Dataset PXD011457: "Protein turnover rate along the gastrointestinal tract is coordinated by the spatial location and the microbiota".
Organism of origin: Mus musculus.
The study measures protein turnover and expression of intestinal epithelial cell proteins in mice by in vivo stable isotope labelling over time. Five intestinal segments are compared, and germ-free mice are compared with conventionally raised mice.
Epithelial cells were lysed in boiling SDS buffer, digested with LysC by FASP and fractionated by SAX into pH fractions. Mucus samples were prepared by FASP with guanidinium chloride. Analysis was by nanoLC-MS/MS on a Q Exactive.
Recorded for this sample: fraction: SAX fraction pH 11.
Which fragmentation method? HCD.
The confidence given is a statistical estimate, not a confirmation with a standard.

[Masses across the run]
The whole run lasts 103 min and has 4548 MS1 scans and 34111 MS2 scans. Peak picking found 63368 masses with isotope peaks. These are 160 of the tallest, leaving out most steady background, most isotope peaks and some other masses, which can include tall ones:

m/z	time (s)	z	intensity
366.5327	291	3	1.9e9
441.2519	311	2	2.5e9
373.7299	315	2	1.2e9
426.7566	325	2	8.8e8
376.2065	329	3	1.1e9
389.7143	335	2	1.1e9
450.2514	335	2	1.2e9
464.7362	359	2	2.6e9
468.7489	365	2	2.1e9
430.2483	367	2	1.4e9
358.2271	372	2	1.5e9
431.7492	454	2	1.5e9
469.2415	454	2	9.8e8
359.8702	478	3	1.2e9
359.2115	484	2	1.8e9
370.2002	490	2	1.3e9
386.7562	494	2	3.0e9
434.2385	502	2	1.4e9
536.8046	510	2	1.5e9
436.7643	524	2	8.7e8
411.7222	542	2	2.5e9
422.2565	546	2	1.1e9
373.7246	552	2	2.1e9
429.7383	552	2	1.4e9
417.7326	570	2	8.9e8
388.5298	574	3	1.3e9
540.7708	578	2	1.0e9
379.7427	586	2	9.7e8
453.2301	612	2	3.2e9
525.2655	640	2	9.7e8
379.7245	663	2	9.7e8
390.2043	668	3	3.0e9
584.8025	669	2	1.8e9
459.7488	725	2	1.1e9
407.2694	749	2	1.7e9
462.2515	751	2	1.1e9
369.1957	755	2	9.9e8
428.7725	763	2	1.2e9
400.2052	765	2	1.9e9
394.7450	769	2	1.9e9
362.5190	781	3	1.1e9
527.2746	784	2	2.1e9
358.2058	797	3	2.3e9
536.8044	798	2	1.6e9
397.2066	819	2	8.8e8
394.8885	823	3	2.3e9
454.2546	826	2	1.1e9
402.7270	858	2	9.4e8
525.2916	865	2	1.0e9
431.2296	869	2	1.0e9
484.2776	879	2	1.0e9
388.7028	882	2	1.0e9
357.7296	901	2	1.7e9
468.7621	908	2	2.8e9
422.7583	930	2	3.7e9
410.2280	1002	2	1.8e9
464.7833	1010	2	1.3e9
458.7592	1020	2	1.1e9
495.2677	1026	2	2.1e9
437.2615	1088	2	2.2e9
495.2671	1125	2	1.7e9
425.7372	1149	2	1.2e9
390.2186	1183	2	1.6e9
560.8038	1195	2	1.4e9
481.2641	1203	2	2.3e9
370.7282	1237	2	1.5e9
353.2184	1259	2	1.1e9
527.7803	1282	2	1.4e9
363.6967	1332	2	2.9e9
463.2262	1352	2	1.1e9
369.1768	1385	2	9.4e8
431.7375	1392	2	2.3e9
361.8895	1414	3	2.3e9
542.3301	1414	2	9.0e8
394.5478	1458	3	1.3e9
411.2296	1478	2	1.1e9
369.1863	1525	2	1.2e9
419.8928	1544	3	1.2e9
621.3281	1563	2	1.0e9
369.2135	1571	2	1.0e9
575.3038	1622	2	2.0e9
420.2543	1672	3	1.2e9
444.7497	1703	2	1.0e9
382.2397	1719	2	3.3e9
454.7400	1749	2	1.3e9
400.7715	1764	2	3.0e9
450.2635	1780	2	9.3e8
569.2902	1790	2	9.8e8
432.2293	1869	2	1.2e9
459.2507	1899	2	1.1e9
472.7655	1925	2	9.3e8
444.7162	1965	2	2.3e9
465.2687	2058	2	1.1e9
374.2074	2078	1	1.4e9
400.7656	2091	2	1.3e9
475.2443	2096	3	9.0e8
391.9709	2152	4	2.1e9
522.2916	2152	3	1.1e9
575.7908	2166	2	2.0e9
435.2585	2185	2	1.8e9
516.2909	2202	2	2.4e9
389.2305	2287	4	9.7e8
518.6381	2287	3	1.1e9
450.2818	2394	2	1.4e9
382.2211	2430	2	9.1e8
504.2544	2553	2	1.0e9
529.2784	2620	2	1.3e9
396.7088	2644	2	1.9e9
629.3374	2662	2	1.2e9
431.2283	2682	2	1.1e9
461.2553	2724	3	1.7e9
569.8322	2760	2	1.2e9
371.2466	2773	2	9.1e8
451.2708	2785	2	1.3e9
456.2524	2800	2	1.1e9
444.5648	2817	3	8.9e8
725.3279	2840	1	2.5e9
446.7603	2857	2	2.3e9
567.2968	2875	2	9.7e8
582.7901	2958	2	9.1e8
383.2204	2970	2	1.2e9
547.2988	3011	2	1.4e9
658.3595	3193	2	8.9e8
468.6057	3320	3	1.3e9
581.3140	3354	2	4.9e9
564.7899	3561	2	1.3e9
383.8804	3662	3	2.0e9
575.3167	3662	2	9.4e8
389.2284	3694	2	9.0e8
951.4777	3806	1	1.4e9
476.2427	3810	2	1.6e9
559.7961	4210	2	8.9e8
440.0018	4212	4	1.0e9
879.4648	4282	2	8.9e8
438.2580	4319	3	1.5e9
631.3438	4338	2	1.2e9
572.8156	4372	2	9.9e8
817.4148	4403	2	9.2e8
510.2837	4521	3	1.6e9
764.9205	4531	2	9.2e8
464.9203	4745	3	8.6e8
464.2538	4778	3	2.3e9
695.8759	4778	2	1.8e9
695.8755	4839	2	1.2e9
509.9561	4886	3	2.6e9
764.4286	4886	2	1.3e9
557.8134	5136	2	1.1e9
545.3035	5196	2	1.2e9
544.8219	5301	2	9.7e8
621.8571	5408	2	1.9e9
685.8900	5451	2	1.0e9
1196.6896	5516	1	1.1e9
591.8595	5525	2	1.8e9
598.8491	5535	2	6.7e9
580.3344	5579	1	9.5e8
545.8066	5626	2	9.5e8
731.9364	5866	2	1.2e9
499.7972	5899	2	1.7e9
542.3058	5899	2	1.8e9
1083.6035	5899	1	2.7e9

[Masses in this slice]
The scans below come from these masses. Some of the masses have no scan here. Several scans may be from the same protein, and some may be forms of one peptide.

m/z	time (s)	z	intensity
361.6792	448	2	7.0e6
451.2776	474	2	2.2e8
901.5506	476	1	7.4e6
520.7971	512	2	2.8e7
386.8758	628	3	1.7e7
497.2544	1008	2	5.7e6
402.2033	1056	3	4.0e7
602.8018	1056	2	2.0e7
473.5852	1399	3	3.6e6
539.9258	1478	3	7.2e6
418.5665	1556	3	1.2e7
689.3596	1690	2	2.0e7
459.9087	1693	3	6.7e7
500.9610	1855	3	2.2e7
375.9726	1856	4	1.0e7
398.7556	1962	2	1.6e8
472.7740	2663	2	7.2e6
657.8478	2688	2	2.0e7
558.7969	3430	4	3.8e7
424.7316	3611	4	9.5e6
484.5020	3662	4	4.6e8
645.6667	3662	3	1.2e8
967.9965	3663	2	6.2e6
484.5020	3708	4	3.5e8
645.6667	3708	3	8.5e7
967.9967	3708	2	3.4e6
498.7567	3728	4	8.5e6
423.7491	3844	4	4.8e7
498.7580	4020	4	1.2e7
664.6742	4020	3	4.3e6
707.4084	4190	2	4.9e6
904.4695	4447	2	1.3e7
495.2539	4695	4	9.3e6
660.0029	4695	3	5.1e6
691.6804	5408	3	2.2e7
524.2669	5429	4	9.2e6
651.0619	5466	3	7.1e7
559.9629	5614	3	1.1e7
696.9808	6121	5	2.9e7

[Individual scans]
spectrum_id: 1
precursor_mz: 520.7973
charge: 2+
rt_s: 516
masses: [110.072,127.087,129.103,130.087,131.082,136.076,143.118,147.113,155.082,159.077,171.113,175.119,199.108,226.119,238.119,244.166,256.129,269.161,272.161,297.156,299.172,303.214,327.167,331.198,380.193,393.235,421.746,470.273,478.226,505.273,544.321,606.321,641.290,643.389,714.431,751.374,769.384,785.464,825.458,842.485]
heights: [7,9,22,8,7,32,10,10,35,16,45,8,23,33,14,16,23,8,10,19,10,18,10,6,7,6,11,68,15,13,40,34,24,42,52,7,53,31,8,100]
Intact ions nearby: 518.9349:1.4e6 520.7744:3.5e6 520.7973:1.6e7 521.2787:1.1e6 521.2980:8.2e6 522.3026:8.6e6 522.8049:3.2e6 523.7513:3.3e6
Interpretation: TPGAAVGRSPK
Certainty: near certain
Protein: Filamin-binding LIM protein 1 (Fblim1, Q71FD7)
Peak labels: 127.087 is int. PG-28, 129.103 is y1-18, 130.087 is y1-17, 147.113 is y1, 155.082 is int. PG, 171.113 is a2, 199.108 is b2, 226.119 is int. PGA, 238.119 is b3-18, 244.166 is y2, 256.129 is b3, 297.156 is int. PGAA, 299.172 is a4, 327.167 is b4, 331.198 is y3, 380.193 is b5-18, 393.235 is y8^2+, 421.746 is y9^2+, 470.273 is y10^2+, 544.321 is y5, 643.389 is y6, 714.431 is y7, 785.464 is y8, 825.458 is y9-17, 842.485 is y9

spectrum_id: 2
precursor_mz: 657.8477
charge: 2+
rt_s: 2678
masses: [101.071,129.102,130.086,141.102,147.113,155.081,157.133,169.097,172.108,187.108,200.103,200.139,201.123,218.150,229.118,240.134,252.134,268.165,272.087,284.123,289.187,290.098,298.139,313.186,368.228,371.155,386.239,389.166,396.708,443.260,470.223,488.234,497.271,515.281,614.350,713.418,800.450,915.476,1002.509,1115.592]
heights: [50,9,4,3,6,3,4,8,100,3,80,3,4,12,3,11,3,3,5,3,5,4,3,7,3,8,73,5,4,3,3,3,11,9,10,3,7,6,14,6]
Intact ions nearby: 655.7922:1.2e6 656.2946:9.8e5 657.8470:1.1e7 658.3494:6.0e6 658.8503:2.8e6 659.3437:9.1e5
Interpretation: [Carbamidomethyl]-AAISDSVVEPAAK
Certainty: likely
Protein: Villin-1 (Vil1, Q62468), if the peptide is right
Peak labels: 101.071 is a1, 129.102 is y1-18, 130.086 is y1-17, 141.102 is int. PA-28, 147.113 is y1, 169.097 is int. PA, 172.108 is a2, 187.108 is int. SV, 200.103 is b2, 200.139 is y2-18, 201.123 is y2-17, 218.150 is y2, 229.118 is int. VE, 240.134 is int. PAA, 272.087 is int. SDS-18, 289.187 is y3, 290.098 is int. SDS, 298.139 is int. EPA, 313.186 is b3, 368.228 is y4-18, 386.239 is y4, 389.166 is int. SDSV, 497.271 is y5-18, 515.281 is y5, 614.350 is y6, 713.418 is y7, 800.450 is y8, 915.476 is y9, 1002.509 is y10, 1115.592 is y11

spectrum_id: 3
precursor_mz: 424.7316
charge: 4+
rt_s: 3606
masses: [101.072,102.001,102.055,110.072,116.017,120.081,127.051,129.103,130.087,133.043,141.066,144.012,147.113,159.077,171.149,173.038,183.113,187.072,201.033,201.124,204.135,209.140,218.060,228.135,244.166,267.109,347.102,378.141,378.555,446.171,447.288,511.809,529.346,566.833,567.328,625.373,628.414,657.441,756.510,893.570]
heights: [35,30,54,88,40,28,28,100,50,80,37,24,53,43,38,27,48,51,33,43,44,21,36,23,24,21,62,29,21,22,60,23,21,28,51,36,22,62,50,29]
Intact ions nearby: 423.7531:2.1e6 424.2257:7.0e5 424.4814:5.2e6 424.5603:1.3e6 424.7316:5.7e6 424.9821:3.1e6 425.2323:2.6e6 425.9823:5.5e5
Interpretation: C[Carbamidomethyl]GEVVQEHVIRALGK picked at isotope +1
Certainty: near certain
Protein: Filamin-binding LIM protein 1 (Fblim1, Q71FD7)
Peak labels: 101.072 is Q immonium, 102.055 is E immonium, 110.072 is H immonium, 129.103 is y1-18, 130.087 is y1-17, 133.043 is a1, 147.113 is y1, 159.077 is int. GE-28, 187.072 is int. GE, 204.135 is y2, 218.060 is b2, 228.135 is int. VQ, 267.109 is int. EH, 347.102 is b3, 446.171 is b4, 447.288 is y8^2+, 511.809 is y9^2+, 566.833 is y10-18^2+, 567.328 is y10-17^2+, 625.373 is y11^2+, 657.441 is y6, 756.510 is y7, 893.570 is y8

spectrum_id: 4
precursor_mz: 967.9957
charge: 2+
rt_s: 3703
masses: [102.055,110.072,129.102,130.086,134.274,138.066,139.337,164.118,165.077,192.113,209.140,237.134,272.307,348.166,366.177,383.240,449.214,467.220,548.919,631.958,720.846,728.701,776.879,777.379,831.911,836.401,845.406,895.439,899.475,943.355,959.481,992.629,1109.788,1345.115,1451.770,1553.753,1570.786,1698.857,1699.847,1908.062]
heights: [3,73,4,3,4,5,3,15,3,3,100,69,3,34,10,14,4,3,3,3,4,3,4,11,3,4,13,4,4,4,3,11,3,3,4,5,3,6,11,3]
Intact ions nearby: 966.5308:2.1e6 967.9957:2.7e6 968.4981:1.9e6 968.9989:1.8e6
Interpretation: HVETNSC[Carbamidomethyl]DVQRLLHVK
Certainty: very likely
Protein: Villin-1 (Vil1, Q62468)
Peak labels: 102.055 is E immonium, 110.072 is H immonium, 129.102 is y1-18, 130.086 is y1-17, 209.140 is a2, 237.134 is b2, 348.166 is b3-18, 366.177 is b3, 383.240 is y3, 449.214 is b4-18, 467.220 is b4, 776.879 is b13^2+, 836.401 is b14-18^2+, 845.406 is b14^2+, 943.355 is b8, 959.481 is prec-17^2+, 992.629 is y8, 1698.857 is y14, 1699.847 is y14 13C

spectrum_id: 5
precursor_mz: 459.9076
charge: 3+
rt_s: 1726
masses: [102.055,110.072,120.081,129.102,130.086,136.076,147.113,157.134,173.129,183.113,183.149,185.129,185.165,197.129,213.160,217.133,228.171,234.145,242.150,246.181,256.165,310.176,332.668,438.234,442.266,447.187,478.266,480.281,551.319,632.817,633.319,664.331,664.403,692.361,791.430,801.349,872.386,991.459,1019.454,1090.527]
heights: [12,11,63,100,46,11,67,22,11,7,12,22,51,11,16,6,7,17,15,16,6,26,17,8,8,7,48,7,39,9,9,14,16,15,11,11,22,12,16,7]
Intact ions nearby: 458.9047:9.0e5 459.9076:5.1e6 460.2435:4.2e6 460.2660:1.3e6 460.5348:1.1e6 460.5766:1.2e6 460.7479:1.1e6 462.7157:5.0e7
Interpretation: INNRASEEAFVK
Certainty: very likely
Protein: a variant or close relative of Clathrin light chain B (Cltb, Q6IRU5)
Peak labels: 102.055 is E immonium, 120.081 is F immonium, 129.102 is y1-18, 130.086 is y1-17, 147.113 is y1, 197.129 is y3^2+, 228.171 is y2-18, 246.181 is y2, 632.817 is y11^2+, 633.319 is y11^2+ 13C

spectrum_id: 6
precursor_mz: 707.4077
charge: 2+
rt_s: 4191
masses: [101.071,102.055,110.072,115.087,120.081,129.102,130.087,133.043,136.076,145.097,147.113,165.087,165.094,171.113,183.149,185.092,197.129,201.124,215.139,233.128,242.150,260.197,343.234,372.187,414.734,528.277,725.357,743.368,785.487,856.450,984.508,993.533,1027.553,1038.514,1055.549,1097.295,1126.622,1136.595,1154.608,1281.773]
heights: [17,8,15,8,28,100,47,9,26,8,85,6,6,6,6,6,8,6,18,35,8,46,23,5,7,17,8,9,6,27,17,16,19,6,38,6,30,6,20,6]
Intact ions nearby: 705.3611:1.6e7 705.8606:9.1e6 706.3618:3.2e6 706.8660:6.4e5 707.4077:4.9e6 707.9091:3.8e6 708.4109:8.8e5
Interpretation: EITRENLQAVLK
Certainty: near certain
Protein: Carboxylic ester hydrolase (Ces2b, Q6PDB7)
Peak labels: 101.071 is Q immonium, 102.055 is a1, 129.102 is y1-18, 130.087 is y1-17, 147.113 is y1, 171.113 is int. AV, 215.139 is a2, 242.150 is int. LQ, 260.197 is y2, 372.187 is b6^2+, 528.277 is b9^2+, 725.357 is b6-18, 743.368 is b6, 785.487 is y7, 856.450 is b7, 984.508 is b8, 1027.553 is a9, 1038.514 is b9-17, 1055.549 is b9, 1126.622 is a10, 1136.595 is b10-18, 1154.608 is b10

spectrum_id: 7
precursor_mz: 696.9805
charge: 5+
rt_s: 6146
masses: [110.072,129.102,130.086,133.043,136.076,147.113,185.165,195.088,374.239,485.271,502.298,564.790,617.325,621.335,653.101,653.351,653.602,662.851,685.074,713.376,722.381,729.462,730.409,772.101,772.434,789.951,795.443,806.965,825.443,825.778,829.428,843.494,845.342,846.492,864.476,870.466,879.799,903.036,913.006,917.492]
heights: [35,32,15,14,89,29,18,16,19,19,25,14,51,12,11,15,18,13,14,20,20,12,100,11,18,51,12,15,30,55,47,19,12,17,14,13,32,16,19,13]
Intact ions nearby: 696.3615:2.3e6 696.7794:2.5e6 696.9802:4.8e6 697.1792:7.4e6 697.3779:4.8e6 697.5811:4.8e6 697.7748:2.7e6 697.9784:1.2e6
Interpretation: LVVREVATRPLTQDLLKHEDC[Carbamidomethyl]YILDQGGLK picked at isotope +1
Certainty: very likely
Protein: Villin-1 (Vil1, Q62468)
Peak labels: 110.072 is H immonium, 129.102 is y1-18, 130.086 is y1-17, 133.043 is C(cam) immonium, 136.076 is Y immonium, 147.113 is y1, 185.165 is a2, 374.239 is y4, 485.271 is y5-17, 502.298 is y5, 617.325 is y6, 713.376 is y7-17, 730.409 is y7, 772.101 is b20^3+, 772.434 is b20^3+ 13C, 789.951 is b14^2+, 825.443 is b21^3+, 825.778 is b21^3+ 13C, 843.494 is y8, 846.492 is b15^2+, 879.799 is b22^3+, 903.036 is b16^2+, 917.492 is b23^3+

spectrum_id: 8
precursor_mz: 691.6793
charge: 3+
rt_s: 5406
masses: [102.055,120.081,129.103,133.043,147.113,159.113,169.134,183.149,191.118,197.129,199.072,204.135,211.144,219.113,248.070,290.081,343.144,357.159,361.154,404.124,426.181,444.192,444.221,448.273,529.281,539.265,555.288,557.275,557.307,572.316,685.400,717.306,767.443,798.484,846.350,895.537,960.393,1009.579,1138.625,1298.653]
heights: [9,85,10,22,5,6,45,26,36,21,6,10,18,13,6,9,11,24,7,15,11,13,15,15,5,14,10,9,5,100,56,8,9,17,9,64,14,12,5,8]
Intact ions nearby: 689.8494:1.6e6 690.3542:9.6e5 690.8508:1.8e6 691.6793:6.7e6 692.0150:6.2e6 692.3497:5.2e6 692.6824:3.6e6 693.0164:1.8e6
Interpretation: FAPVC[Carbamidomethyl]SIC[Carbamidomethyl]ENPIIPRDGK
Certainty: near certain
Protein: Filamin-binding LIM protein 1 (Fblim1, Q71FD7)
Peak labels: 102.055 is E immonium, 120.081 is F immonium, 129.103 is y1-18, 133.043 is C(cam) immonium, 147.113 is y1, 169.134 is int. PV-28, 183.149 is int. PI-28, 191.118 is a2, 197.129 is int. PV, 204.135 is y2, 211.144 is int. PI, 219.113 is b2, 248.070 is int. C[Carbamidomethyl]S, 290.081 is int. C[Carbamidomethyl]E, 343.144 is int. C[Carbamidomethyl]SI-18, 357.159 is int. PVC[Carbamidomethyl], 361.154 is int. C[Carbamidomethyl]SI, 404.124 is int. C[Carbamidomethyl]EN, 444.192 is int. PVC[Carbamidomethyl]S, 448.273 is y8^2+, 555.288 is y5-17, 557.275 is int. PVC[Carbamidomethyl]SI, 572.316 is y5, 685.400 is y6, 717.306 is int. PVC[Carbamidomethyl]SIC[Carbamidomethyl], 798.484 is y7, 895.537 is y8, 1009.579 is y9, 1138.625 is y10, 1298.653 is y11

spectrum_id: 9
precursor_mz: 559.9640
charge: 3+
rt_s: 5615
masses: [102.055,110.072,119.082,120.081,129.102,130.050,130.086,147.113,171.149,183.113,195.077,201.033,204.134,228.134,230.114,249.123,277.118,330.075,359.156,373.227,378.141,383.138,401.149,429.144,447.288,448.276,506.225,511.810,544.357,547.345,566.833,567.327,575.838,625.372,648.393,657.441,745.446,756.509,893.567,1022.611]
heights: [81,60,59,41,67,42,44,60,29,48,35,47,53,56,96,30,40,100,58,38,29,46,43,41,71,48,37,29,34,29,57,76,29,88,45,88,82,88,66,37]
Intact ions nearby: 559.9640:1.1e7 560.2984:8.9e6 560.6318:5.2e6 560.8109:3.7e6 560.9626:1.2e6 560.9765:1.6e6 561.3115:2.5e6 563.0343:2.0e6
Interpretation: C[Pyro-carbamidomethyl]GEVVQEHVIRALGK
Certainty: likely
Protein: Filamin-binding LIM protein 1 (Fblim1, Q71FD7), if the peptide is right
Peak labels: 102.055 is E immonium, 110.072 is H immonium, 129.102 is y1-18, 130.086 is y1-17, 147.113 is y1, 201.033 is b2, 204.134 is y2, 228.134 is int. VQ, 330.075 is b3, 401.149 is a4, 429.144 is b4, 447.288 is y8^2+, 511.810 is y9^2+, 544.357 is y5, 566.833 is y10-18^2+, 567.327 is y10-17^2+, 575.838 is y10^2+, 625.372 is y11^2+, 657.441 is y6, 756.509 is y7, 893.567 is y8, 1022.611 is y9

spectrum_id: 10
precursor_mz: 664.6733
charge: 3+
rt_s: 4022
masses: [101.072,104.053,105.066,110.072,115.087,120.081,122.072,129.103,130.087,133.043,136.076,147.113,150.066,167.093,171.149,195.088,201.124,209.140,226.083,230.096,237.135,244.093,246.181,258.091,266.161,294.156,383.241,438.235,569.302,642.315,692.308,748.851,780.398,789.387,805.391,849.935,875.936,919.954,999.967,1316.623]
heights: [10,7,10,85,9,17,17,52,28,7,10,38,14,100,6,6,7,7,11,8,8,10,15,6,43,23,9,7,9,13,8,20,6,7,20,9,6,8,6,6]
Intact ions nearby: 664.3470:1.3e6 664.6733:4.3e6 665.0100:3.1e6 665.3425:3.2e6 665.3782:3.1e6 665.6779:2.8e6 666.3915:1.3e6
Interpretation: [Carbamidomethyl]-HVETNSC[Carbamidomethyl]DVQRLLHVK
Certainty: long shot
Close rivals: H[Carbamidomethyl]VETNSC[Carbamidomethyl]DVQRLLHVK, long shot
The site of the modification is ambiguous.
Protein: Villin-1 (Vil1, Q62468), if the peptide is right
Peak labels (top candidate): 101.072 is Q immonium, 110.072 is H immonium, 129.103 is y1-18, 130.087 is y1-17, 133.043 is C(cam) immonium, 147.113 is y1, 167.093 is a1, 195.088 is b1, 209.140 is int. HV-28, 237.135 is int. HV, 246.181 is y2, 266.161 is a2, 294.156 is b2, 383.241 is y3, 692.308 is b11^2+, 748.851 is b12^2+, 805.391 is b13^2+, 849.935 is y14^2+

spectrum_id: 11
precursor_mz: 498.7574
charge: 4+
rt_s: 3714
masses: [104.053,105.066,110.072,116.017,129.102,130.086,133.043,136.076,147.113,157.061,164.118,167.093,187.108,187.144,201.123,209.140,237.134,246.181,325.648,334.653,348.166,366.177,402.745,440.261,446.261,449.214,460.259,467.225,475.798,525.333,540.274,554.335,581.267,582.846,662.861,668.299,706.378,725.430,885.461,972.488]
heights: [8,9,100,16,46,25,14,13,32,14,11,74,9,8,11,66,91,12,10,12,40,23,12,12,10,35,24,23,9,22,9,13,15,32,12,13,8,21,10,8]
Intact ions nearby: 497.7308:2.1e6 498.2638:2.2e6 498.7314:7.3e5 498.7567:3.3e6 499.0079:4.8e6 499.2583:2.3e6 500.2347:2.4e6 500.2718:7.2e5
Relative to scan 4, the neutral mass is about 57.02 Da heavier. Recurring here: scan 4's b2, b3 and b4. Moved by the same mass: that scan's y3 to 440.261.
Interpretation: HVETNSC[Carbamidomethyl]DVQRLLH[Carbamidomethyl]VK
Certainty: very likely
Protein: Villin-1 (Vil1, Q62468)
Peak labels: 110.072 is H immonium, 129.102 is y1-18, 130.086 is y1-17, 133.043 is C(cam) immonium, 147.113 is y1, 209.140 is a2, 237.134 is b2, 246.181 is y2, 325.648 is b6-18^2+, 334.653 is b6^2+, 348.166 is b3-18, 366.177 is b3, 440.261 is y3, 449.214 is b4-18, 467.225 is b4, 475.798 is y7^2+, 525.333 is y8^2+, 581.267 is b5, 582.846 is y9^2+, 662.861 is y10^2+, 668.299 is b6, 706.378 is y11^2+

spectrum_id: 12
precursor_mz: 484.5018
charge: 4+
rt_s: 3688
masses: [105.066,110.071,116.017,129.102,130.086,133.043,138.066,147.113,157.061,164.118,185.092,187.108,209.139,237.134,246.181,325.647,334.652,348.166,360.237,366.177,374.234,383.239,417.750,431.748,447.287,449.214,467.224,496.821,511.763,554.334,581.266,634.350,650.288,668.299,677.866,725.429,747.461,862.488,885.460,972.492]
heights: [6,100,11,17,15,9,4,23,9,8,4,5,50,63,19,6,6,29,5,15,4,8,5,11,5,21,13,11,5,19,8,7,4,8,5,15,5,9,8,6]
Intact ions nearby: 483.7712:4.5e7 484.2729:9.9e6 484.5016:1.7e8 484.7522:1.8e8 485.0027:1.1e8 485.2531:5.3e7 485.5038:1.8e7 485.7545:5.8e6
Same neutral mass as scan 4, at another charge and at about the same time. The peaks in common include that scan's b2, b3, b4 and y3.
Interpretation: HVETNSC[Carbamidomethyl]DVQRLLHVK
Certainty: near certain
Protein: Villin-1 (Vil1, Q62468)
Peak labels: 110.071 is H immonium, 129.102 is y1-18, 130.086 is y1-17, 133.043 is C(cam) immonium, 147.113 is y1, 209.139 is a2, 237.134 is b2, 246.181 is y2, 325.647 is b6-18^2+, 334.652 is b6^2+, 348.166 is b3-18, 366.177 is b3, 383.239 is y3, 447.287 is y7^2+, 449.214 is b4-18, 467.224 is b4, 496.821 is y8^2+, 554.334 is y9^2+, 581.266 is b5, 634.350 is y10^2+, 650.288 is b6-18, 668.299 is b6, 677.866 is y11^2+

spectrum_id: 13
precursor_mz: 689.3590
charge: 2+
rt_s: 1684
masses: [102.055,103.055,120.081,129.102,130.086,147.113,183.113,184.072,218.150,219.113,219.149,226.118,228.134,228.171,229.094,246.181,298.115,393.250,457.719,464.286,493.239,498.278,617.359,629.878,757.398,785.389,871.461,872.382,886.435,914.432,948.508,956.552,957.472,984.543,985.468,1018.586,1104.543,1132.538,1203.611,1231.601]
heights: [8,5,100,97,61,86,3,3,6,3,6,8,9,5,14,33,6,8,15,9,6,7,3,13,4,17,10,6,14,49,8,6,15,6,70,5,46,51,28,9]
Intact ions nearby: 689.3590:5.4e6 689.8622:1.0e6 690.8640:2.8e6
Interpretation: INNRASEEAFVK
Certainty: near certain
Protein: a variant or close relative of Clathrin light chain B (Cltb, Q6IRU5)
Peak labels: 102.055 is E immonium, 120.081 is F immonium, 129.102 is y1-18, 130.086 is y1-17, 147.113 is y1, 219.113 is int. AF, 228.134 is b2, 228.171 is y2-18, 229.094 is int. NN, 246.181 is y2, 393.250 is y3, 457.719 is b8^2+, 464.286 is y4, 493.239 is b9^2+, 498.278 is b4, 757.398 is a7, 785.389 is b7, 886.435 is a8, 914.432 is b8, 957.472 is a9, 985.468 is b9, 1104.543 is a10, 1132.538 is b10, 1203.611 is a11, 1231.601 is b11

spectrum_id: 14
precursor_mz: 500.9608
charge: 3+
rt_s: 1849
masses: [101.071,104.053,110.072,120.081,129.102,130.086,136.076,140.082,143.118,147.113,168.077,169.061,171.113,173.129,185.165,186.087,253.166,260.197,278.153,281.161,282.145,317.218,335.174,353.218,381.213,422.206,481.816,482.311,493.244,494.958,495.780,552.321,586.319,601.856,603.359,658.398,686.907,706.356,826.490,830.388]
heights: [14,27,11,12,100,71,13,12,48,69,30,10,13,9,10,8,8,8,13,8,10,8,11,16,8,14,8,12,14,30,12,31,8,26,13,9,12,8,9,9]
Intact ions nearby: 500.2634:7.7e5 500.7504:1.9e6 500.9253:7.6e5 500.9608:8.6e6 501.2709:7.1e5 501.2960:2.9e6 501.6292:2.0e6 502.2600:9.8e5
Interpretation: QGLVIRKGGVASGMK
Certainty: near certain
Protein: Villin-1 (Vil1, Q62468)
Peak labels: 101.071 is a1, 104.053 is M immonium, 129.102 is y1-18, 130.086 is y1-17, 143.118 is int. GL-28, 147.113 is y1, 168.077 is b2-18, 169.061 is b2-17, 171.113 is int. GL, 186.087 is b2, 278.153 is y2, 281.161 is b3-18, 282.145 is b3-17, 335.174 is y3, 381.213 is b4-17, 422.206 is y4, 493.244 is y5, 494.958 is prec-18^3+, 495.780 is y10^2+, 552.321 is y11^2+, 601.856 is y12^2+, 603.359 is b13-18^2+, 658.398 is y13^2+, 686.907 is y14^2+, 706.356 is y8

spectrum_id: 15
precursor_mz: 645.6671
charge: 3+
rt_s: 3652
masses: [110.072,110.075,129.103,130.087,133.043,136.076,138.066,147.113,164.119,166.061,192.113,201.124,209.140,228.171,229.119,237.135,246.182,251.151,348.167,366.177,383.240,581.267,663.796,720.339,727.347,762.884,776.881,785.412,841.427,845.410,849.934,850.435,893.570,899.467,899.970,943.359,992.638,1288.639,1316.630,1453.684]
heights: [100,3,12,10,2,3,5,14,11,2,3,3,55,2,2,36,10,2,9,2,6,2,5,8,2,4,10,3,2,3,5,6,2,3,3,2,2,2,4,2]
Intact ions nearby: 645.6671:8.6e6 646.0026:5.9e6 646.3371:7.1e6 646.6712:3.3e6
Same neutral mass as scan 12, at another charge. The peaks in common include scan 12's b2, b3, b5, y1, y2 and y3.
Interpretation: HVETNSC[Carbamidomethyl]DVQRLLHVK
Certainty: near certain
Protein: Villin-1 (Vil1, Q62468)
Peak labels: 110.072 is H immonium, 129.103 is y1-18, 130.087 is y1-17, 133.043 is C(cam) immonium, 147.113 is y1, 201.124 is int. VE-28, 209.140 is a2, 228.171 is y2-18, 229.119 is int. VE, 237.135 is b2, 246.182 is y2, 251.151 is int. LH, 348.167 is b3-18, 366.177 is b3, 383.240 is y3, 581.267 is b5, 663.796 is b11^2+, 720.339 is b12^2+, 776.881 is b13^2+, 785.412 is y13^2+, 841.427 is y14-17^2+, 845.410 is b14^2+, 849.934 is y14^2+, 850.435 is y14^2+ 13C, 893.570 is y7, 899.467 is y15^2+, 899.970 is y15^2+ 13C, 943.359 is b8, 992.638 is y8

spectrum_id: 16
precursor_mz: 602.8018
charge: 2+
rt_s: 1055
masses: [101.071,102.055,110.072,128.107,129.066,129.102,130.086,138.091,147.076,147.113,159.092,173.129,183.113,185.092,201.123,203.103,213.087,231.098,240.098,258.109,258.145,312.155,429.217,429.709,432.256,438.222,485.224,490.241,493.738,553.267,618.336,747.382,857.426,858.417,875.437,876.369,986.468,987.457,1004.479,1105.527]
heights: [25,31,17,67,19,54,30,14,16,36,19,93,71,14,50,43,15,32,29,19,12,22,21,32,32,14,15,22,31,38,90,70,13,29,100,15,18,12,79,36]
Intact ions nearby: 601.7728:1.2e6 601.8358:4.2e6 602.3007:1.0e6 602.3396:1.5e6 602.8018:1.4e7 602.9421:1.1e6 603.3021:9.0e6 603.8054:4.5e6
Interpretation: VTEQEWREK
Certainty: near certain
Protein: Clathrin light chain B (Cltb, Q6IRU5)
Peak labels: 101.071 is Q immonium, 102.055 is E immonium, 129.102 is y1-18, 130.086 is y1-17, 147.113 is y1, 159.092 is W immonium, 173.129 is a2, 183.113 is b2-18, 201.123 is b2, 203.103 is int. TE-28, 213.087 is int. TE-18, 231.098 is int. TE, 240.098 is int. EQ-18, 258.109 is int. EQ, 258.145 is y2-18, 312.155 is b3-18, 429.217 is y6-18^2+, 429.709 is y6-17^2+, 432.256 is y3, 438.222 is y6^2+, 493.738 is y7-18^2+, 553.267 is y8^2+, 618.336 is y4, 747.382 is y5, 857.426 is y6-18, 858.417 is y6-17, 875.437 is y6, 986.468 is y7-18, 987.457 is y7-17, 1004.479 is y7, 1105.527 is y8

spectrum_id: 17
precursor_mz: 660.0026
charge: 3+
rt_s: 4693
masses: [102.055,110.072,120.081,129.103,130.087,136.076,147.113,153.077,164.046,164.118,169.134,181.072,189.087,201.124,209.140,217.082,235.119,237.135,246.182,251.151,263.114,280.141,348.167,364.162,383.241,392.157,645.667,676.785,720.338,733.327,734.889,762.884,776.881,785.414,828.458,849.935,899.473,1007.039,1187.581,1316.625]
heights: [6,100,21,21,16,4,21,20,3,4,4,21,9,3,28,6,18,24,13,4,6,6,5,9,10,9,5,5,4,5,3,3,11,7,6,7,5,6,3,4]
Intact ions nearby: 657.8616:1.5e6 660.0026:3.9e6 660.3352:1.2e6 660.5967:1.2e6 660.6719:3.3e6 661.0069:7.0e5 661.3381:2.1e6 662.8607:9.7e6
Interpretation: [Carbamyl]-HVETNSC[Carbamidomethyl]DVQRLLHVK
Certainty: toss-up
Protein: Villin-1 (Vil1, Q62468), if the peptide is right
Peak labels: 102.055 is E immonium, 110.072 is H immonium, 129.103 is y1-18, 130.087 is y1-17, 147.113 is y1, 153.077 is a1, 181.072 is b1, 209.140 is int. HV-28, 237.135 is int. HV, 246.182 is y2, 251.151 is int. LH, 280.141 is b2, 383.241 is y3, 676.785 is b11-17^2+, 733.327 is b12-17^2+, 734.889 is y12^2+, 785.414 is y13^2+, 849.935 is y14^2+, 899.473 is y15^2+

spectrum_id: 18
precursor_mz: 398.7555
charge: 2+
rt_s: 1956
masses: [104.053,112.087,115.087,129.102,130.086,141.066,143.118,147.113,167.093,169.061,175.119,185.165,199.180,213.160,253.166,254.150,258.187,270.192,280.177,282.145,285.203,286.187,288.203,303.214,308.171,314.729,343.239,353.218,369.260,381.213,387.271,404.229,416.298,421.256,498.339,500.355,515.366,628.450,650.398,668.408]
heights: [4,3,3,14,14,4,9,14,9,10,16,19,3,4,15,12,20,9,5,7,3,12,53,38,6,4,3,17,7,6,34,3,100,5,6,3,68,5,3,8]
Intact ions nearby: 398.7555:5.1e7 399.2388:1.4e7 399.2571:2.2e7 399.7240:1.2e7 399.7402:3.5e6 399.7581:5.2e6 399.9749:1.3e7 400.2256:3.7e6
Interpretation: [Gln->pyro-Glu]-QGLVIRK
Certainty: near certain
Protein: Villin-1 (Vil1, Q62468)
Peak labels: 112.087 is R-17 immonium, 129.102 is y1-18, 130.086 is y1-17, 141.066 is a2, 147.113 is y1, 169.061 is b2, 185.165 is int. LV-28, 213.160 is int. LV, 254.150 is a3, 258.187 is y4^2+, 270.192 is int. IR, 282.145 is b3, 285.203 is y2-18, 286.187 is y2-17, 303.214 is y2, 314.729 is y5^2+, 343.239 is y6^2+, 353.218 is a4, 369.260 is int. VIR, 381.213 is b4, 416.298 is y3, 498.339 is y4-17, 515.366 is y4, 628.450 is y5, 650.398 is b6

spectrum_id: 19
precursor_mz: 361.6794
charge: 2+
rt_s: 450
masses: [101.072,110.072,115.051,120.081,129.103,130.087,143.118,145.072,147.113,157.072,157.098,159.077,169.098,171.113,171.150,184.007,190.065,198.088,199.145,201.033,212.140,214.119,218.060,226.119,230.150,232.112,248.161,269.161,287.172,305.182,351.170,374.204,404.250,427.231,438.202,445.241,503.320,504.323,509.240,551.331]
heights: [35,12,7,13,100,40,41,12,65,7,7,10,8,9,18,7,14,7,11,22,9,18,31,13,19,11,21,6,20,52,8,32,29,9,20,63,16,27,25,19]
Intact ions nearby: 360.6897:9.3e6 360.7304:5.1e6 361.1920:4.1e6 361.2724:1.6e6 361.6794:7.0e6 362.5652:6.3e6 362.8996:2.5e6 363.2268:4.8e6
Interpretation: GGVASGM[Oxidation]K
Certainty: near certain
Protein: Villin-1 (Vil1, Q62468) (or a close relative)
Peak labels: 115.051 is b2, 129.103 is y1-18, 130.087 is y1-17, 147.113 is y1, 214.119 is b3, 230.150 is y2-64, 287.172 is y3-64, 351.170 is y3, 374.204 is y4-64, 438.202 is y4, 445.241 is y5-64, 509.240 is y5

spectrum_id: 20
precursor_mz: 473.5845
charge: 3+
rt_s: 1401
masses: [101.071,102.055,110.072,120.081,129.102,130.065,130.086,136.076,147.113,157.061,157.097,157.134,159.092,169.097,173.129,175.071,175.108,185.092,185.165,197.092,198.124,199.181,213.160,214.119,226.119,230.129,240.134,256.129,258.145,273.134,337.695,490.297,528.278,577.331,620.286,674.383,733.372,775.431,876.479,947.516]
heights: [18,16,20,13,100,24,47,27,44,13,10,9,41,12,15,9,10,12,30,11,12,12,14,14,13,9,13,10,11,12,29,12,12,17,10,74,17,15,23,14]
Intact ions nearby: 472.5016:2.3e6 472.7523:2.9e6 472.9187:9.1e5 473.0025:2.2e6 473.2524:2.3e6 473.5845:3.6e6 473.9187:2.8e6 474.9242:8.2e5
Interpretation: unidentified

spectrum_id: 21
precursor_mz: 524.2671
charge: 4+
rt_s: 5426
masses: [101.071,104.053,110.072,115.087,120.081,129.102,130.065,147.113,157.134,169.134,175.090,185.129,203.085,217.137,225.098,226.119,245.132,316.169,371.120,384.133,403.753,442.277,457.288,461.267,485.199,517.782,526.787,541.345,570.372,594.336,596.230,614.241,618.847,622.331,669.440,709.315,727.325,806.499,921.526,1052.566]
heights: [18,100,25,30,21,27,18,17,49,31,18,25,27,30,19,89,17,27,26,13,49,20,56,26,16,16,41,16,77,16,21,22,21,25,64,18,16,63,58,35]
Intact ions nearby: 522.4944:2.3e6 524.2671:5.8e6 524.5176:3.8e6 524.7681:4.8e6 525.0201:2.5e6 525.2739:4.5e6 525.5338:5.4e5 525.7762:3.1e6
Interpretation: EGDSPQLMAIMN[Deamidated]HVLGPRK
Certainty: near certain
Protein: Villin-1 (Vil1, Q62468)
Peak labels: 101.071 is Q immonium, 104.053 is M immonium, 110.072 is H immonium, 129.102 is y1-18, 147.113 is y1, 157.134 is int. AI-28, 175.090 is int. MA-28, 185.129 is int. AI, 203.085 is int. MA, 217.137 is int. LM-28, 226.119 is int. PQ, 245.132 is int. LM, 316.169 is int. LMA, 371.120 is b4-18, 384.133 is int. MN[Deamidated]H, 403.753 is y7^2+, 457.288 is y4, 461.267 is y8^2+, 526.787 is y9^2+, 570.372 is y5, 596.230 is b6-18, 614.241 is b6, 618.847 is y11^2+, 669.440 is y6, 709.315 is b7-18, 727.325 is b7, 806.499 is y7, 921.526 is y8, 1052.566 is y9

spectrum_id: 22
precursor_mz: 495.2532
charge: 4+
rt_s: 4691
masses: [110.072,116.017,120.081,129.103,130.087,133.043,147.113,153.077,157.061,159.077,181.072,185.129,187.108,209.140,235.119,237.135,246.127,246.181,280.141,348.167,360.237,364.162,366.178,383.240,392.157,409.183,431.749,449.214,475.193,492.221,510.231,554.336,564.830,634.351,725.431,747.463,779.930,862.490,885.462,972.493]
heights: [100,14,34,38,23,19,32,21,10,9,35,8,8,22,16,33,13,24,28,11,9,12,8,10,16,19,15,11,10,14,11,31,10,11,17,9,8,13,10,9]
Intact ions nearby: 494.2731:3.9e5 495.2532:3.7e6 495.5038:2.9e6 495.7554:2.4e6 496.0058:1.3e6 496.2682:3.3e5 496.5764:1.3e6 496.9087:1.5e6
Relative to scan 15, the neutral mass is about 43.00 Da heavier. The peaks in common include scan 15's y1, y2 and y3. Moved by the same mass: scan 15's b2 to 280.141, b3 to 409.183.
Interpretation: [Carbamyl]-HVETNSC[Carbamidomethyl]DVQRLLHVK
Certainty: very likely
Protein: Villin-1 (Vil1, Q62468)
Peak labels: 110.072 is H immonium, 129.103 is y1-18, 130.087 is y1-17, 133.043 is C(cam) immonium, 147.113 is y1, 153.077 is a1, 181.072 is b1, 209.140 is int. HV-28, 237.135 is int. HV, 246.181 is y2, 280.141 is b2, 383.240 is y3, 409.183 is b3, 492.221 is b4-18, 510.231 is b4, 554.336 is y9^2+, 634.351 is y10^2+

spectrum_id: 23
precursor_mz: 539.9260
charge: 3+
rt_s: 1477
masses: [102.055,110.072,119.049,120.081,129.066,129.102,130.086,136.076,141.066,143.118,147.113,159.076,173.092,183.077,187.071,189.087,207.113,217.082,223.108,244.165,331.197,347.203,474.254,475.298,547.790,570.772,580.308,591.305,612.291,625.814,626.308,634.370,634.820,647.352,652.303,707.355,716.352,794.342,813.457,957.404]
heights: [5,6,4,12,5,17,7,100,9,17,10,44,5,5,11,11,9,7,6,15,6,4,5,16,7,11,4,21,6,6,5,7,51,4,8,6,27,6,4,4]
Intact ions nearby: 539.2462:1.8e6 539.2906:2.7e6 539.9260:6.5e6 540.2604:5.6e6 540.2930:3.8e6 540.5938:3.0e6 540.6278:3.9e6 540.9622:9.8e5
Interpretation: not identified

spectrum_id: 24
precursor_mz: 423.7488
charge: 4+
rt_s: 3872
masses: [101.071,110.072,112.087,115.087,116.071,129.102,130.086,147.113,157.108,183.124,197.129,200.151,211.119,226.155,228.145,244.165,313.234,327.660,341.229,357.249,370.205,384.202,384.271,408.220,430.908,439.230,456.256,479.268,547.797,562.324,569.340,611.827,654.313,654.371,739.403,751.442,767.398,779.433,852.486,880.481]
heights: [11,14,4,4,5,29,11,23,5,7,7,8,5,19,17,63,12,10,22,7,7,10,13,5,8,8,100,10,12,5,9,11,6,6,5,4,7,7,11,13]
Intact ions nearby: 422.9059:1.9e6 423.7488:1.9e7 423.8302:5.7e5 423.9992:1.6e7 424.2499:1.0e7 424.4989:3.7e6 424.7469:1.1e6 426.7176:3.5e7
Interpretation: RALDLTMRHQILPK
Certainty: near certain
Protein: Cytochrome b-c1 complex subunit 7 (Uqcrb, Q9D855)
Peak labels: 101.071 is Q immonium, 110.072 is H immonium, 112.087 is R-17 immonium, 129.102 is y1-18, 130.086 is y1-17, 147.113 is y1, 200.151 is a2, 211.119 is b2-17, 226.155 is y2-18, 228.145 is b2, 244.165 is y2, 313.234 is a3, 341.229 is b3, 357.249 is y3, 408.220 is b10^3+, 439.230 is b4-17, 456.256 is b4, 479.268 is b8^2+, 547.797 is b9^2+, 562.324 is y9^2+, 569.340 is b5, 611.827 is b10^2+

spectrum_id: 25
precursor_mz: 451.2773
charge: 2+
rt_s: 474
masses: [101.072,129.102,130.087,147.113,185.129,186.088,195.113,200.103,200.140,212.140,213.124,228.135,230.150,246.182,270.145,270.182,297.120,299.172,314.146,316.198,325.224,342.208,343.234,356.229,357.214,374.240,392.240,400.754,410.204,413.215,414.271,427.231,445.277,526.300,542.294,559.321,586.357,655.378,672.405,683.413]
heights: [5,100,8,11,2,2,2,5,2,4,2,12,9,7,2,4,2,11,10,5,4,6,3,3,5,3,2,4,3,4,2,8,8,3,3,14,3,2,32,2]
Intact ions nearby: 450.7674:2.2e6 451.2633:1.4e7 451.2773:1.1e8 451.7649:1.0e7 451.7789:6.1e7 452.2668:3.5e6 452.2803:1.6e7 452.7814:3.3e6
Interpretation: TKLNAQVK
Certainty: near certain
Protein: Villin-1 (Vil1, Q62468)
Peak labels: 101.072 is Q immonium, 129.102 is y1-18, 130.087 is y1-17, 147.113 is y1, 212.140 is b2-18, 213.124 is b2-17, 230.150 is b2, 246.182 is y2, 299.172 is int. LNA, 314.146 is int. NAQ, 325.224 is b3-18, 343.234 is b3, 356.229 is y3-18, 357.214 is y3-17, 374.240 is y3, 392.240 is y7-17^2+, 400.754 is y7^2+, 413.215 is int. NAQV, 427.231 is int. LNAQ, 445.277 is y4, 542.294 is y5-17, 559.321 is y5, 655.378 is y6-17, 672.405 is y6

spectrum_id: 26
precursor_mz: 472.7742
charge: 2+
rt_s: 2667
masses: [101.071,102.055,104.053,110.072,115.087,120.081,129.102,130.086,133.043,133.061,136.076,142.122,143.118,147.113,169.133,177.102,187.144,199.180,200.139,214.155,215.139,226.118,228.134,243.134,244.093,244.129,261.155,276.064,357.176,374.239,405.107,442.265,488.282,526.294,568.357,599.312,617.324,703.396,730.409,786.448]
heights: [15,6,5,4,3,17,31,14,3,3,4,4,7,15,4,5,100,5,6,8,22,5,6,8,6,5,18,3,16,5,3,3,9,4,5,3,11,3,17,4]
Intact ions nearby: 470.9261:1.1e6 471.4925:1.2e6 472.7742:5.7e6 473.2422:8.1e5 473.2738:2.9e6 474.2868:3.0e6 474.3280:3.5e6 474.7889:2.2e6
Interpretation: TLIENLNK
Certainty: near certain
Protein: ER degradation-enhancing alpha-mannosidase-like protein 3 (Edem3, Q2HXL6)
Peak labels: 102.055 is E immonium, 129.102 is y1-18, 130.086 is y1-17, 147.113 is y1, 187.144 is a2, 200.139 is int. NL-28, 215.139 is b2, 228.134 is int. NL, 243.134 is int. IE, 244.093 is int. EN, 244.129 is y2-17, 261.155 is y2, 357.176 is int. IEN, 374.239 is y3, 488.282 is y4, 599.312 is y5-18, 617.324 is y5, 730.409 is y6

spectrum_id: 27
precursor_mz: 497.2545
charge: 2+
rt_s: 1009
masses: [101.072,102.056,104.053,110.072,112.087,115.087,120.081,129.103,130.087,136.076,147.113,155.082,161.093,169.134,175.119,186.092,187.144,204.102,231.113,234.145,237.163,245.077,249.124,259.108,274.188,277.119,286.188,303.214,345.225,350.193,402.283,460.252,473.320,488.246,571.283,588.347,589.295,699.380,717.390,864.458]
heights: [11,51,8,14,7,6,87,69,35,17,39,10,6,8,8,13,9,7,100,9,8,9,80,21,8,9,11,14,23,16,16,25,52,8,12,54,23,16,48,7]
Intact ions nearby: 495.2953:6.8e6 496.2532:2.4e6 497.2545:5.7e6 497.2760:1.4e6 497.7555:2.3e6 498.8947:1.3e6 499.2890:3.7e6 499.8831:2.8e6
Interpretation: EFEDAVRK
Certainty: near certain
Protein: ER degradation-enhancing alpha-mannosidase-like protein 3 (Edem3, Q2HXL6)
Peak labels: 102.056 is a1, 112.087 is R-17 immonium, 120.081 is F immonium, 129.103 is y1-18, 130.087 is y1-17, 147.113 is y1, 237.163 is y4^2+, 245.077 is int. ED, 249.124 is a2, 259.108 is b2-18, 277.119 is b2, 286.188 is y2-17, 303.214 is y2, 350.193 is y6-18^2+, 402.283 is y3, 473.320 is y4, 488.246 is prec-18^2+, 588.347 is y5, 699.380 is y6-18, 717.390 is y6, 864.458 is y7

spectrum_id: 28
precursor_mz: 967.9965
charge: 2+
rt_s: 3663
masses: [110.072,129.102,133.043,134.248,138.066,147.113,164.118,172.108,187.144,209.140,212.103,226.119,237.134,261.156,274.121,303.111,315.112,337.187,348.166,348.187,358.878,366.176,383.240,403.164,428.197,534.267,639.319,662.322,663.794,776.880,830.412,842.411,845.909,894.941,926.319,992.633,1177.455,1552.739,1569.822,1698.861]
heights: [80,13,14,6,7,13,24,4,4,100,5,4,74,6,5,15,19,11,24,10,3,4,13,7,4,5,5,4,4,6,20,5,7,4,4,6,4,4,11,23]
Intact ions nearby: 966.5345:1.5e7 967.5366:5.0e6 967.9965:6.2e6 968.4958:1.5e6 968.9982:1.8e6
Same neutral mass as scan 12, in a different charge state and at about the same time. The peaks in common include scan 12's b2, b3, y1 and y3.
Interpretation: HVETNSC[Carbamidomethyl]DVQRLLHVK
Certainty: very likely
Protein: Villin-1 (Vil1, Q62468)
Peak labels: 110.072 is H immonium, 129.102 is y1-18, 133.043 is C(cam) immonium, 147.113 is y1, 209.140 is a2, 237.134 is b2, 348.166 is b3-18, 366.176 is b3, 383.240 is y3, 663.794 is b11^2+, 776.880 is b13^2+, 894.941 is b15^2+, 926.319 is b8-17, 992.633 is y8, 1552.739 is b13, 1569.822 is y13, 1698.861 is y14

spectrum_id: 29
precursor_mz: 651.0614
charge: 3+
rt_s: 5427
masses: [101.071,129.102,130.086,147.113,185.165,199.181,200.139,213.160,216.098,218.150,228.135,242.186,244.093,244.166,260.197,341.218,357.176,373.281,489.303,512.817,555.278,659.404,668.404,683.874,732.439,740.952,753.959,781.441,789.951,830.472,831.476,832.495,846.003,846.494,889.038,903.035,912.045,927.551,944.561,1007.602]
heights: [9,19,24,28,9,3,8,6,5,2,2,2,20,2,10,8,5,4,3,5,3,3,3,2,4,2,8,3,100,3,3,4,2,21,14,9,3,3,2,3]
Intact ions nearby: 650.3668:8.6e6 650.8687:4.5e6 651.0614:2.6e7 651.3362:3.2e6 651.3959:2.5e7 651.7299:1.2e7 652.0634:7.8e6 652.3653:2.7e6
Interpretation: LVVREVATRPLTQDLLK
Certainty: very likely
Protein: Villin-1 (Vil1, Q62468)
Peak labels: 101.071 is Q immonium, 129.102 is y1-18, 130.086 is y1-17, 147.113 is y1, 185.165 is a2, 213.160 is b2, 216.098 is int. QD-28, 242.186 is y2-18, 244.093 is int. QD, 260.197 is y2, 357.176 is int. QDL, 373.281 is y3, 512.817 is b9^2+, 555.278 is int. PLTQD, 659.404 is b12-18^2+, 668.404 is b12^2+, 732.439 is b13^2+, 781.441 is b14-17^2+, 789.951 is b14^2+, 846.494 is b15^2+, 903.035 is b16^2+, 927.551 is y8, 1007.602 is b9-17

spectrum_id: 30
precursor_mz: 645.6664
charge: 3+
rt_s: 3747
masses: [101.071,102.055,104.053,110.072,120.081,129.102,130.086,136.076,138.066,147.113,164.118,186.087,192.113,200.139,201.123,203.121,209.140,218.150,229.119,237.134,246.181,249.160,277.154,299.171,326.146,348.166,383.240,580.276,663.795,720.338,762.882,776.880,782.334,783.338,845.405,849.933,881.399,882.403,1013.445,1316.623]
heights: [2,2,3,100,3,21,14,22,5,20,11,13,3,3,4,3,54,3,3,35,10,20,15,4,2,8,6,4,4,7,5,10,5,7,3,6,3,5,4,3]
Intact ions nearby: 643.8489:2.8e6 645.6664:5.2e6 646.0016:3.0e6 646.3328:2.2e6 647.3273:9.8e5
The same neutral mass as scan 4, at another charge. Recurring here: that scan's b2, b13^2+, b14^2+ and y3.
Interpretation: HVETNSC[Carbamidomethyl]DVQRLLHVK
Certainty: very likely
Protein: Villin-1 (Vil1, Q62468)
Peak labels: 101.071 is Q immonium, 102.055 is E immonium, 110.072 is H immonium, 129.102 is y1-18, 130.086 is y1-17, 147.113 is y1, 201.123 is int. VE-28, 209.140 is a2, 229.119 is int. VE, 237.134 is b2, 246.181 is y2, 348.166 is b3-18, 383.240 is y3, 663.795 is b11^2+, 720.338 is b12^2+, 776.880 is b13^2+, 845.405 is b14^2+, 849.933 is y14^2+

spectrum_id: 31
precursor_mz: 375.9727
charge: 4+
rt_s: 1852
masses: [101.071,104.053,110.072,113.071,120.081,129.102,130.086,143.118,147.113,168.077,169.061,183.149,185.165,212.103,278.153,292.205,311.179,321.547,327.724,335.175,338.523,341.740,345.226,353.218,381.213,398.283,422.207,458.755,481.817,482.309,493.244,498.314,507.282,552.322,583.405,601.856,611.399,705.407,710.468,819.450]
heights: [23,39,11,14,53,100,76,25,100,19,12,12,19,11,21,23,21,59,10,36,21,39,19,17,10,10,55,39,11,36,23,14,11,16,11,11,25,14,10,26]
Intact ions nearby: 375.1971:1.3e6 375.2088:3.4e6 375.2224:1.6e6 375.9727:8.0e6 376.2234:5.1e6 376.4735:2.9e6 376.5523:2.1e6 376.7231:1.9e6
Same neutral mass as scan 14, in a different charge state and at about the same time. The peaks in common include scan 14's y1, y2, y3, y4, y5, y11^2+ and y12^2+.
Interpretation: QGLVIRKGGVASGMK
Certainty: near certain
Protein: Villin-1 (Vil1, Q62468)
Peak labels: 101.071 is a1, 104.053 is M immonium, 129.102 is y1-18, 130.086 is y1-17, 147.113 is y1, 168.077 is b2-18, 169.061 is b2-17, 278.153 is y2, 335.175 is y3, 381.213 is b4-17, 422.207 is y4, 493.244 is y5, 552.322 is y11^2+, 601.856 is y12^2+

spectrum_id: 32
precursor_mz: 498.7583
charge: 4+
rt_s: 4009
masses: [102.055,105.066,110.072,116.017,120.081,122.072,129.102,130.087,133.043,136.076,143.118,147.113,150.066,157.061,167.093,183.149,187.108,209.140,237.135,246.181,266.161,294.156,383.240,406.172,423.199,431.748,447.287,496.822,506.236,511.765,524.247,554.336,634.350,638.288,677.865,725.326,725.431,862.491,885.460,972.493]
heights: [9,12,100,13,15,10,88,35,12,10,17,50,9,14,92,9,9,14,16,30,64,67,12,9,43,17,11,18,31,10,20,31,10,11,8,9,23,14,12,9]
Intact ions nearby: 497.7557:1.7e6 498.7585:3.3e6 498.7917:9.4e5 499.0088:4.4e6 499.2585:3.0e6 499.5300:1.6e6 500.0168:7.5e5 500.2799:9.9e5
Against scan 15, the neutral mass is about 57.02 Da heavier. Shared peaks include that scan's y1, y2 and y3. Shifted by that mass: scan 15's b2 to 294.156, b3 to 423.199, b5 to 638.288.
Interpretation: [Carbamidomethyl]-HVETNSC[Carbamidomethyl]DVQRLLHVK
Certainty: toss-up
Close rivals: H[Carbamidomethyl]VETNSC[Carbamidomethyl]DVQRLLHVK, long shot
The site of the modification is ambiguous.
Protein: Villin-1 (Vil1, Q62468), if the peptide is right
Peak labels (top candidate): 102.055 is E immonium, 110.072 is H immonium, 129.102 is y1-18, 130.087 is y1-17, 133.043 is C(cam) immonium, 147.113 is y1, 167.093 is a1, 209.140 is int. HV-28, 237.135 is int. HV, 246.181 is y2, 266.161 is a2, 294.156 is b2, 383.240 is y3, 423.199 is b3, 447.287 is y7^2+, 496.822 is y8^2+, 506.236 is b4-18, 524.247 is b4, 554.336 is y9^2+, 634.350 is y10^2+, 638.288 is b5, 677.865 is y11^2+, 725.326 is b6

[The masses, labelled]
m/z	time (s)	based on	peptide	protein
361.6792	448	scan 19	GGVASGM[Oxidation]K	Vil1 (or a close relative)
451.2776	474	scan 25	TKLNAQVK	Vil1
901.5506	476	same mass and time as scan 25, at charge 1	TKLNAQVK	Vil1
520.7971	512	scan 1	TPGAAVGRSPK	Fblim1
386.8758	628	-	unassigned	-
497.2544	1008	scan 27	EFEDAVRK	Edem3
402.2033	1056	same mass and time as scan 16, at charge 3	VTEQEWREK	Cltb
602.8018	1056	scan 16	VTEQEWREK	Cltb
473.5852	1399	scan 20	unassigned	-
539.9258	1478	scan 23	unassigned	-
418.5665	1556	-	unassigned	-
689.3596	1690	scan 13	INNRASEEAFVK	a variant or close relative of Cltb
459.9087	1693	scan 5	INNRASEEAFVK	a variant or close relative of Cltb
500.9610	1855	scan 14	QGLVIRKGGVASGMK	Vil1
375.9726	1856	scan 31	QGLVIRKGGVASGMK	Vil1
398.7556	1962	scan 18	[Gln->pyro-Glu]-QGLVIRK	Vil1
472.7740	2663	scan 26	TLIENLNK	Edem3
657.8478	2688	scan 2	[Carbamidomethyl]-AAISDSVVEPAAK (uncertain)	Vil1, if the peptide is right
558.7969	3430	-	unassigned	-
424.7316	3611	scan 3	C[Carbamidomethyl]GEVVQEHVIRALGK picked at isotope +1	Fblim1
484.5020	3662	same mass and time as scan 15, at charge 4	HVETNSC[Carbamidomethyl]DVQRLLHVK	Vil1
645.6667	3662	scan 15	HVETNSC[Carbamidomethyl]DVQRLLHVK	Vil1
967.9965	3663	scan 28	HVETNSC[Carbamidomethyl]DVQRLLHVK	Vil1
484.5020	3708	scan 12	HVETNSC[Carbamidomethyl]DVQRLLHVK	Vil1
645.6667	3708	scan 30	HVETNSC[Carbamidomethyl]DVQRLLHVK	Vil1
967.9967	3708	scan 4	HVETNSC[Carbamidomethyl]DVQRLLHVK	Vil1
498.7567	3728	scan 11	HVETNSC[Carbamidomethyl]DVQRLLH[Carbamidomethyl]VK	Vil1
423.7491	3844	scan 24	RALDLTMRHQILPK	Uqcrb
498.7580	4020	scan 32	[Carbamidomethyl]-HVETNSC[Carbamidomethyl]DVQRLLHVK (uncertain)	Vil1, if the peptide is right
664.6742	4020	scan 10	[Carbamidomethyl]-HVETNSC[Carbamidomethyl]DVQRLLHVK (only a guess)	Vil1, if the peptide is right
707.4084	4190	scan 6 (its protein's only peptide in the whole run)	EITRENLQAVLK	Ces2b (rests on one peptide)
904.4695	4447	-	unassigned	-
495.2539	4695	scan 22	[Carbamyl]-HVETNSC[Carbamidomethyl]DVQRLLHVK	Vil1
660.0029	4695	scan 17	[Carbamyl]-HVETNSC[Carbamidomethyl]DVQRLLHVK (only a guess)	Vil1, if the peptide is right
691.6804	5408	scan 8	FAPVC[Carbamidomethyl]SIC[Carbamidomethyl]ENPIIPRDGK	Fblim1
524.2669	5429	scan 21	EGDSPQLMAIMN[Deamidated]HVLGPRK	Vil1
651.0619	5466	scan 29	LVVREVATRPLTQDLLK	Vil1
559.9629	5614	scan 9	C[Pyro-carbamidomethyl]GEVVQEHVIRALGK (uncertain)	Fblim1, if the peptide is right
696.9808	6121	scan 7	LVVREVATRPLTQDLLKHEDC[Carbamidomethyl]YILDQGGLK picked at isotope +1	Vil1

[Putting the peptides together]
- Scans 1, 3 and 8: 3 peptides of Filamin-binding LIM protein 1 (Fblim1, Q71FD7). These scans cover residues 50-60, 248-262 and 301-318 of its 375 residues. Scan 9 may belong here too.
- Scans 4, 7, 11, 12, 14, 15, 18, 19, 21, 22, 25, 28, 29, 30 and 31: 8 peptides of Villin-1 (Vil1, Q62468). These scans cover residues 2-9, 113-143, 216-234 and 265-294 of its 827 residues. 1 of the peptides could also come from a close relative. Scans 2, 10, 17 and 32 may belong here too.
- Scans 5, 13 and 16: 2 peptides of Clathrin light chain B (Cltb, Q6IRU5) or of its close relatives.
- Scans 26 and 27: 2 peptides of ER degradation-enhancing alpha-mannosidase-like protein 3 (Edem3, Q2HXL6). These scans cover residues 123-130 and 429-436 of its 931 residues.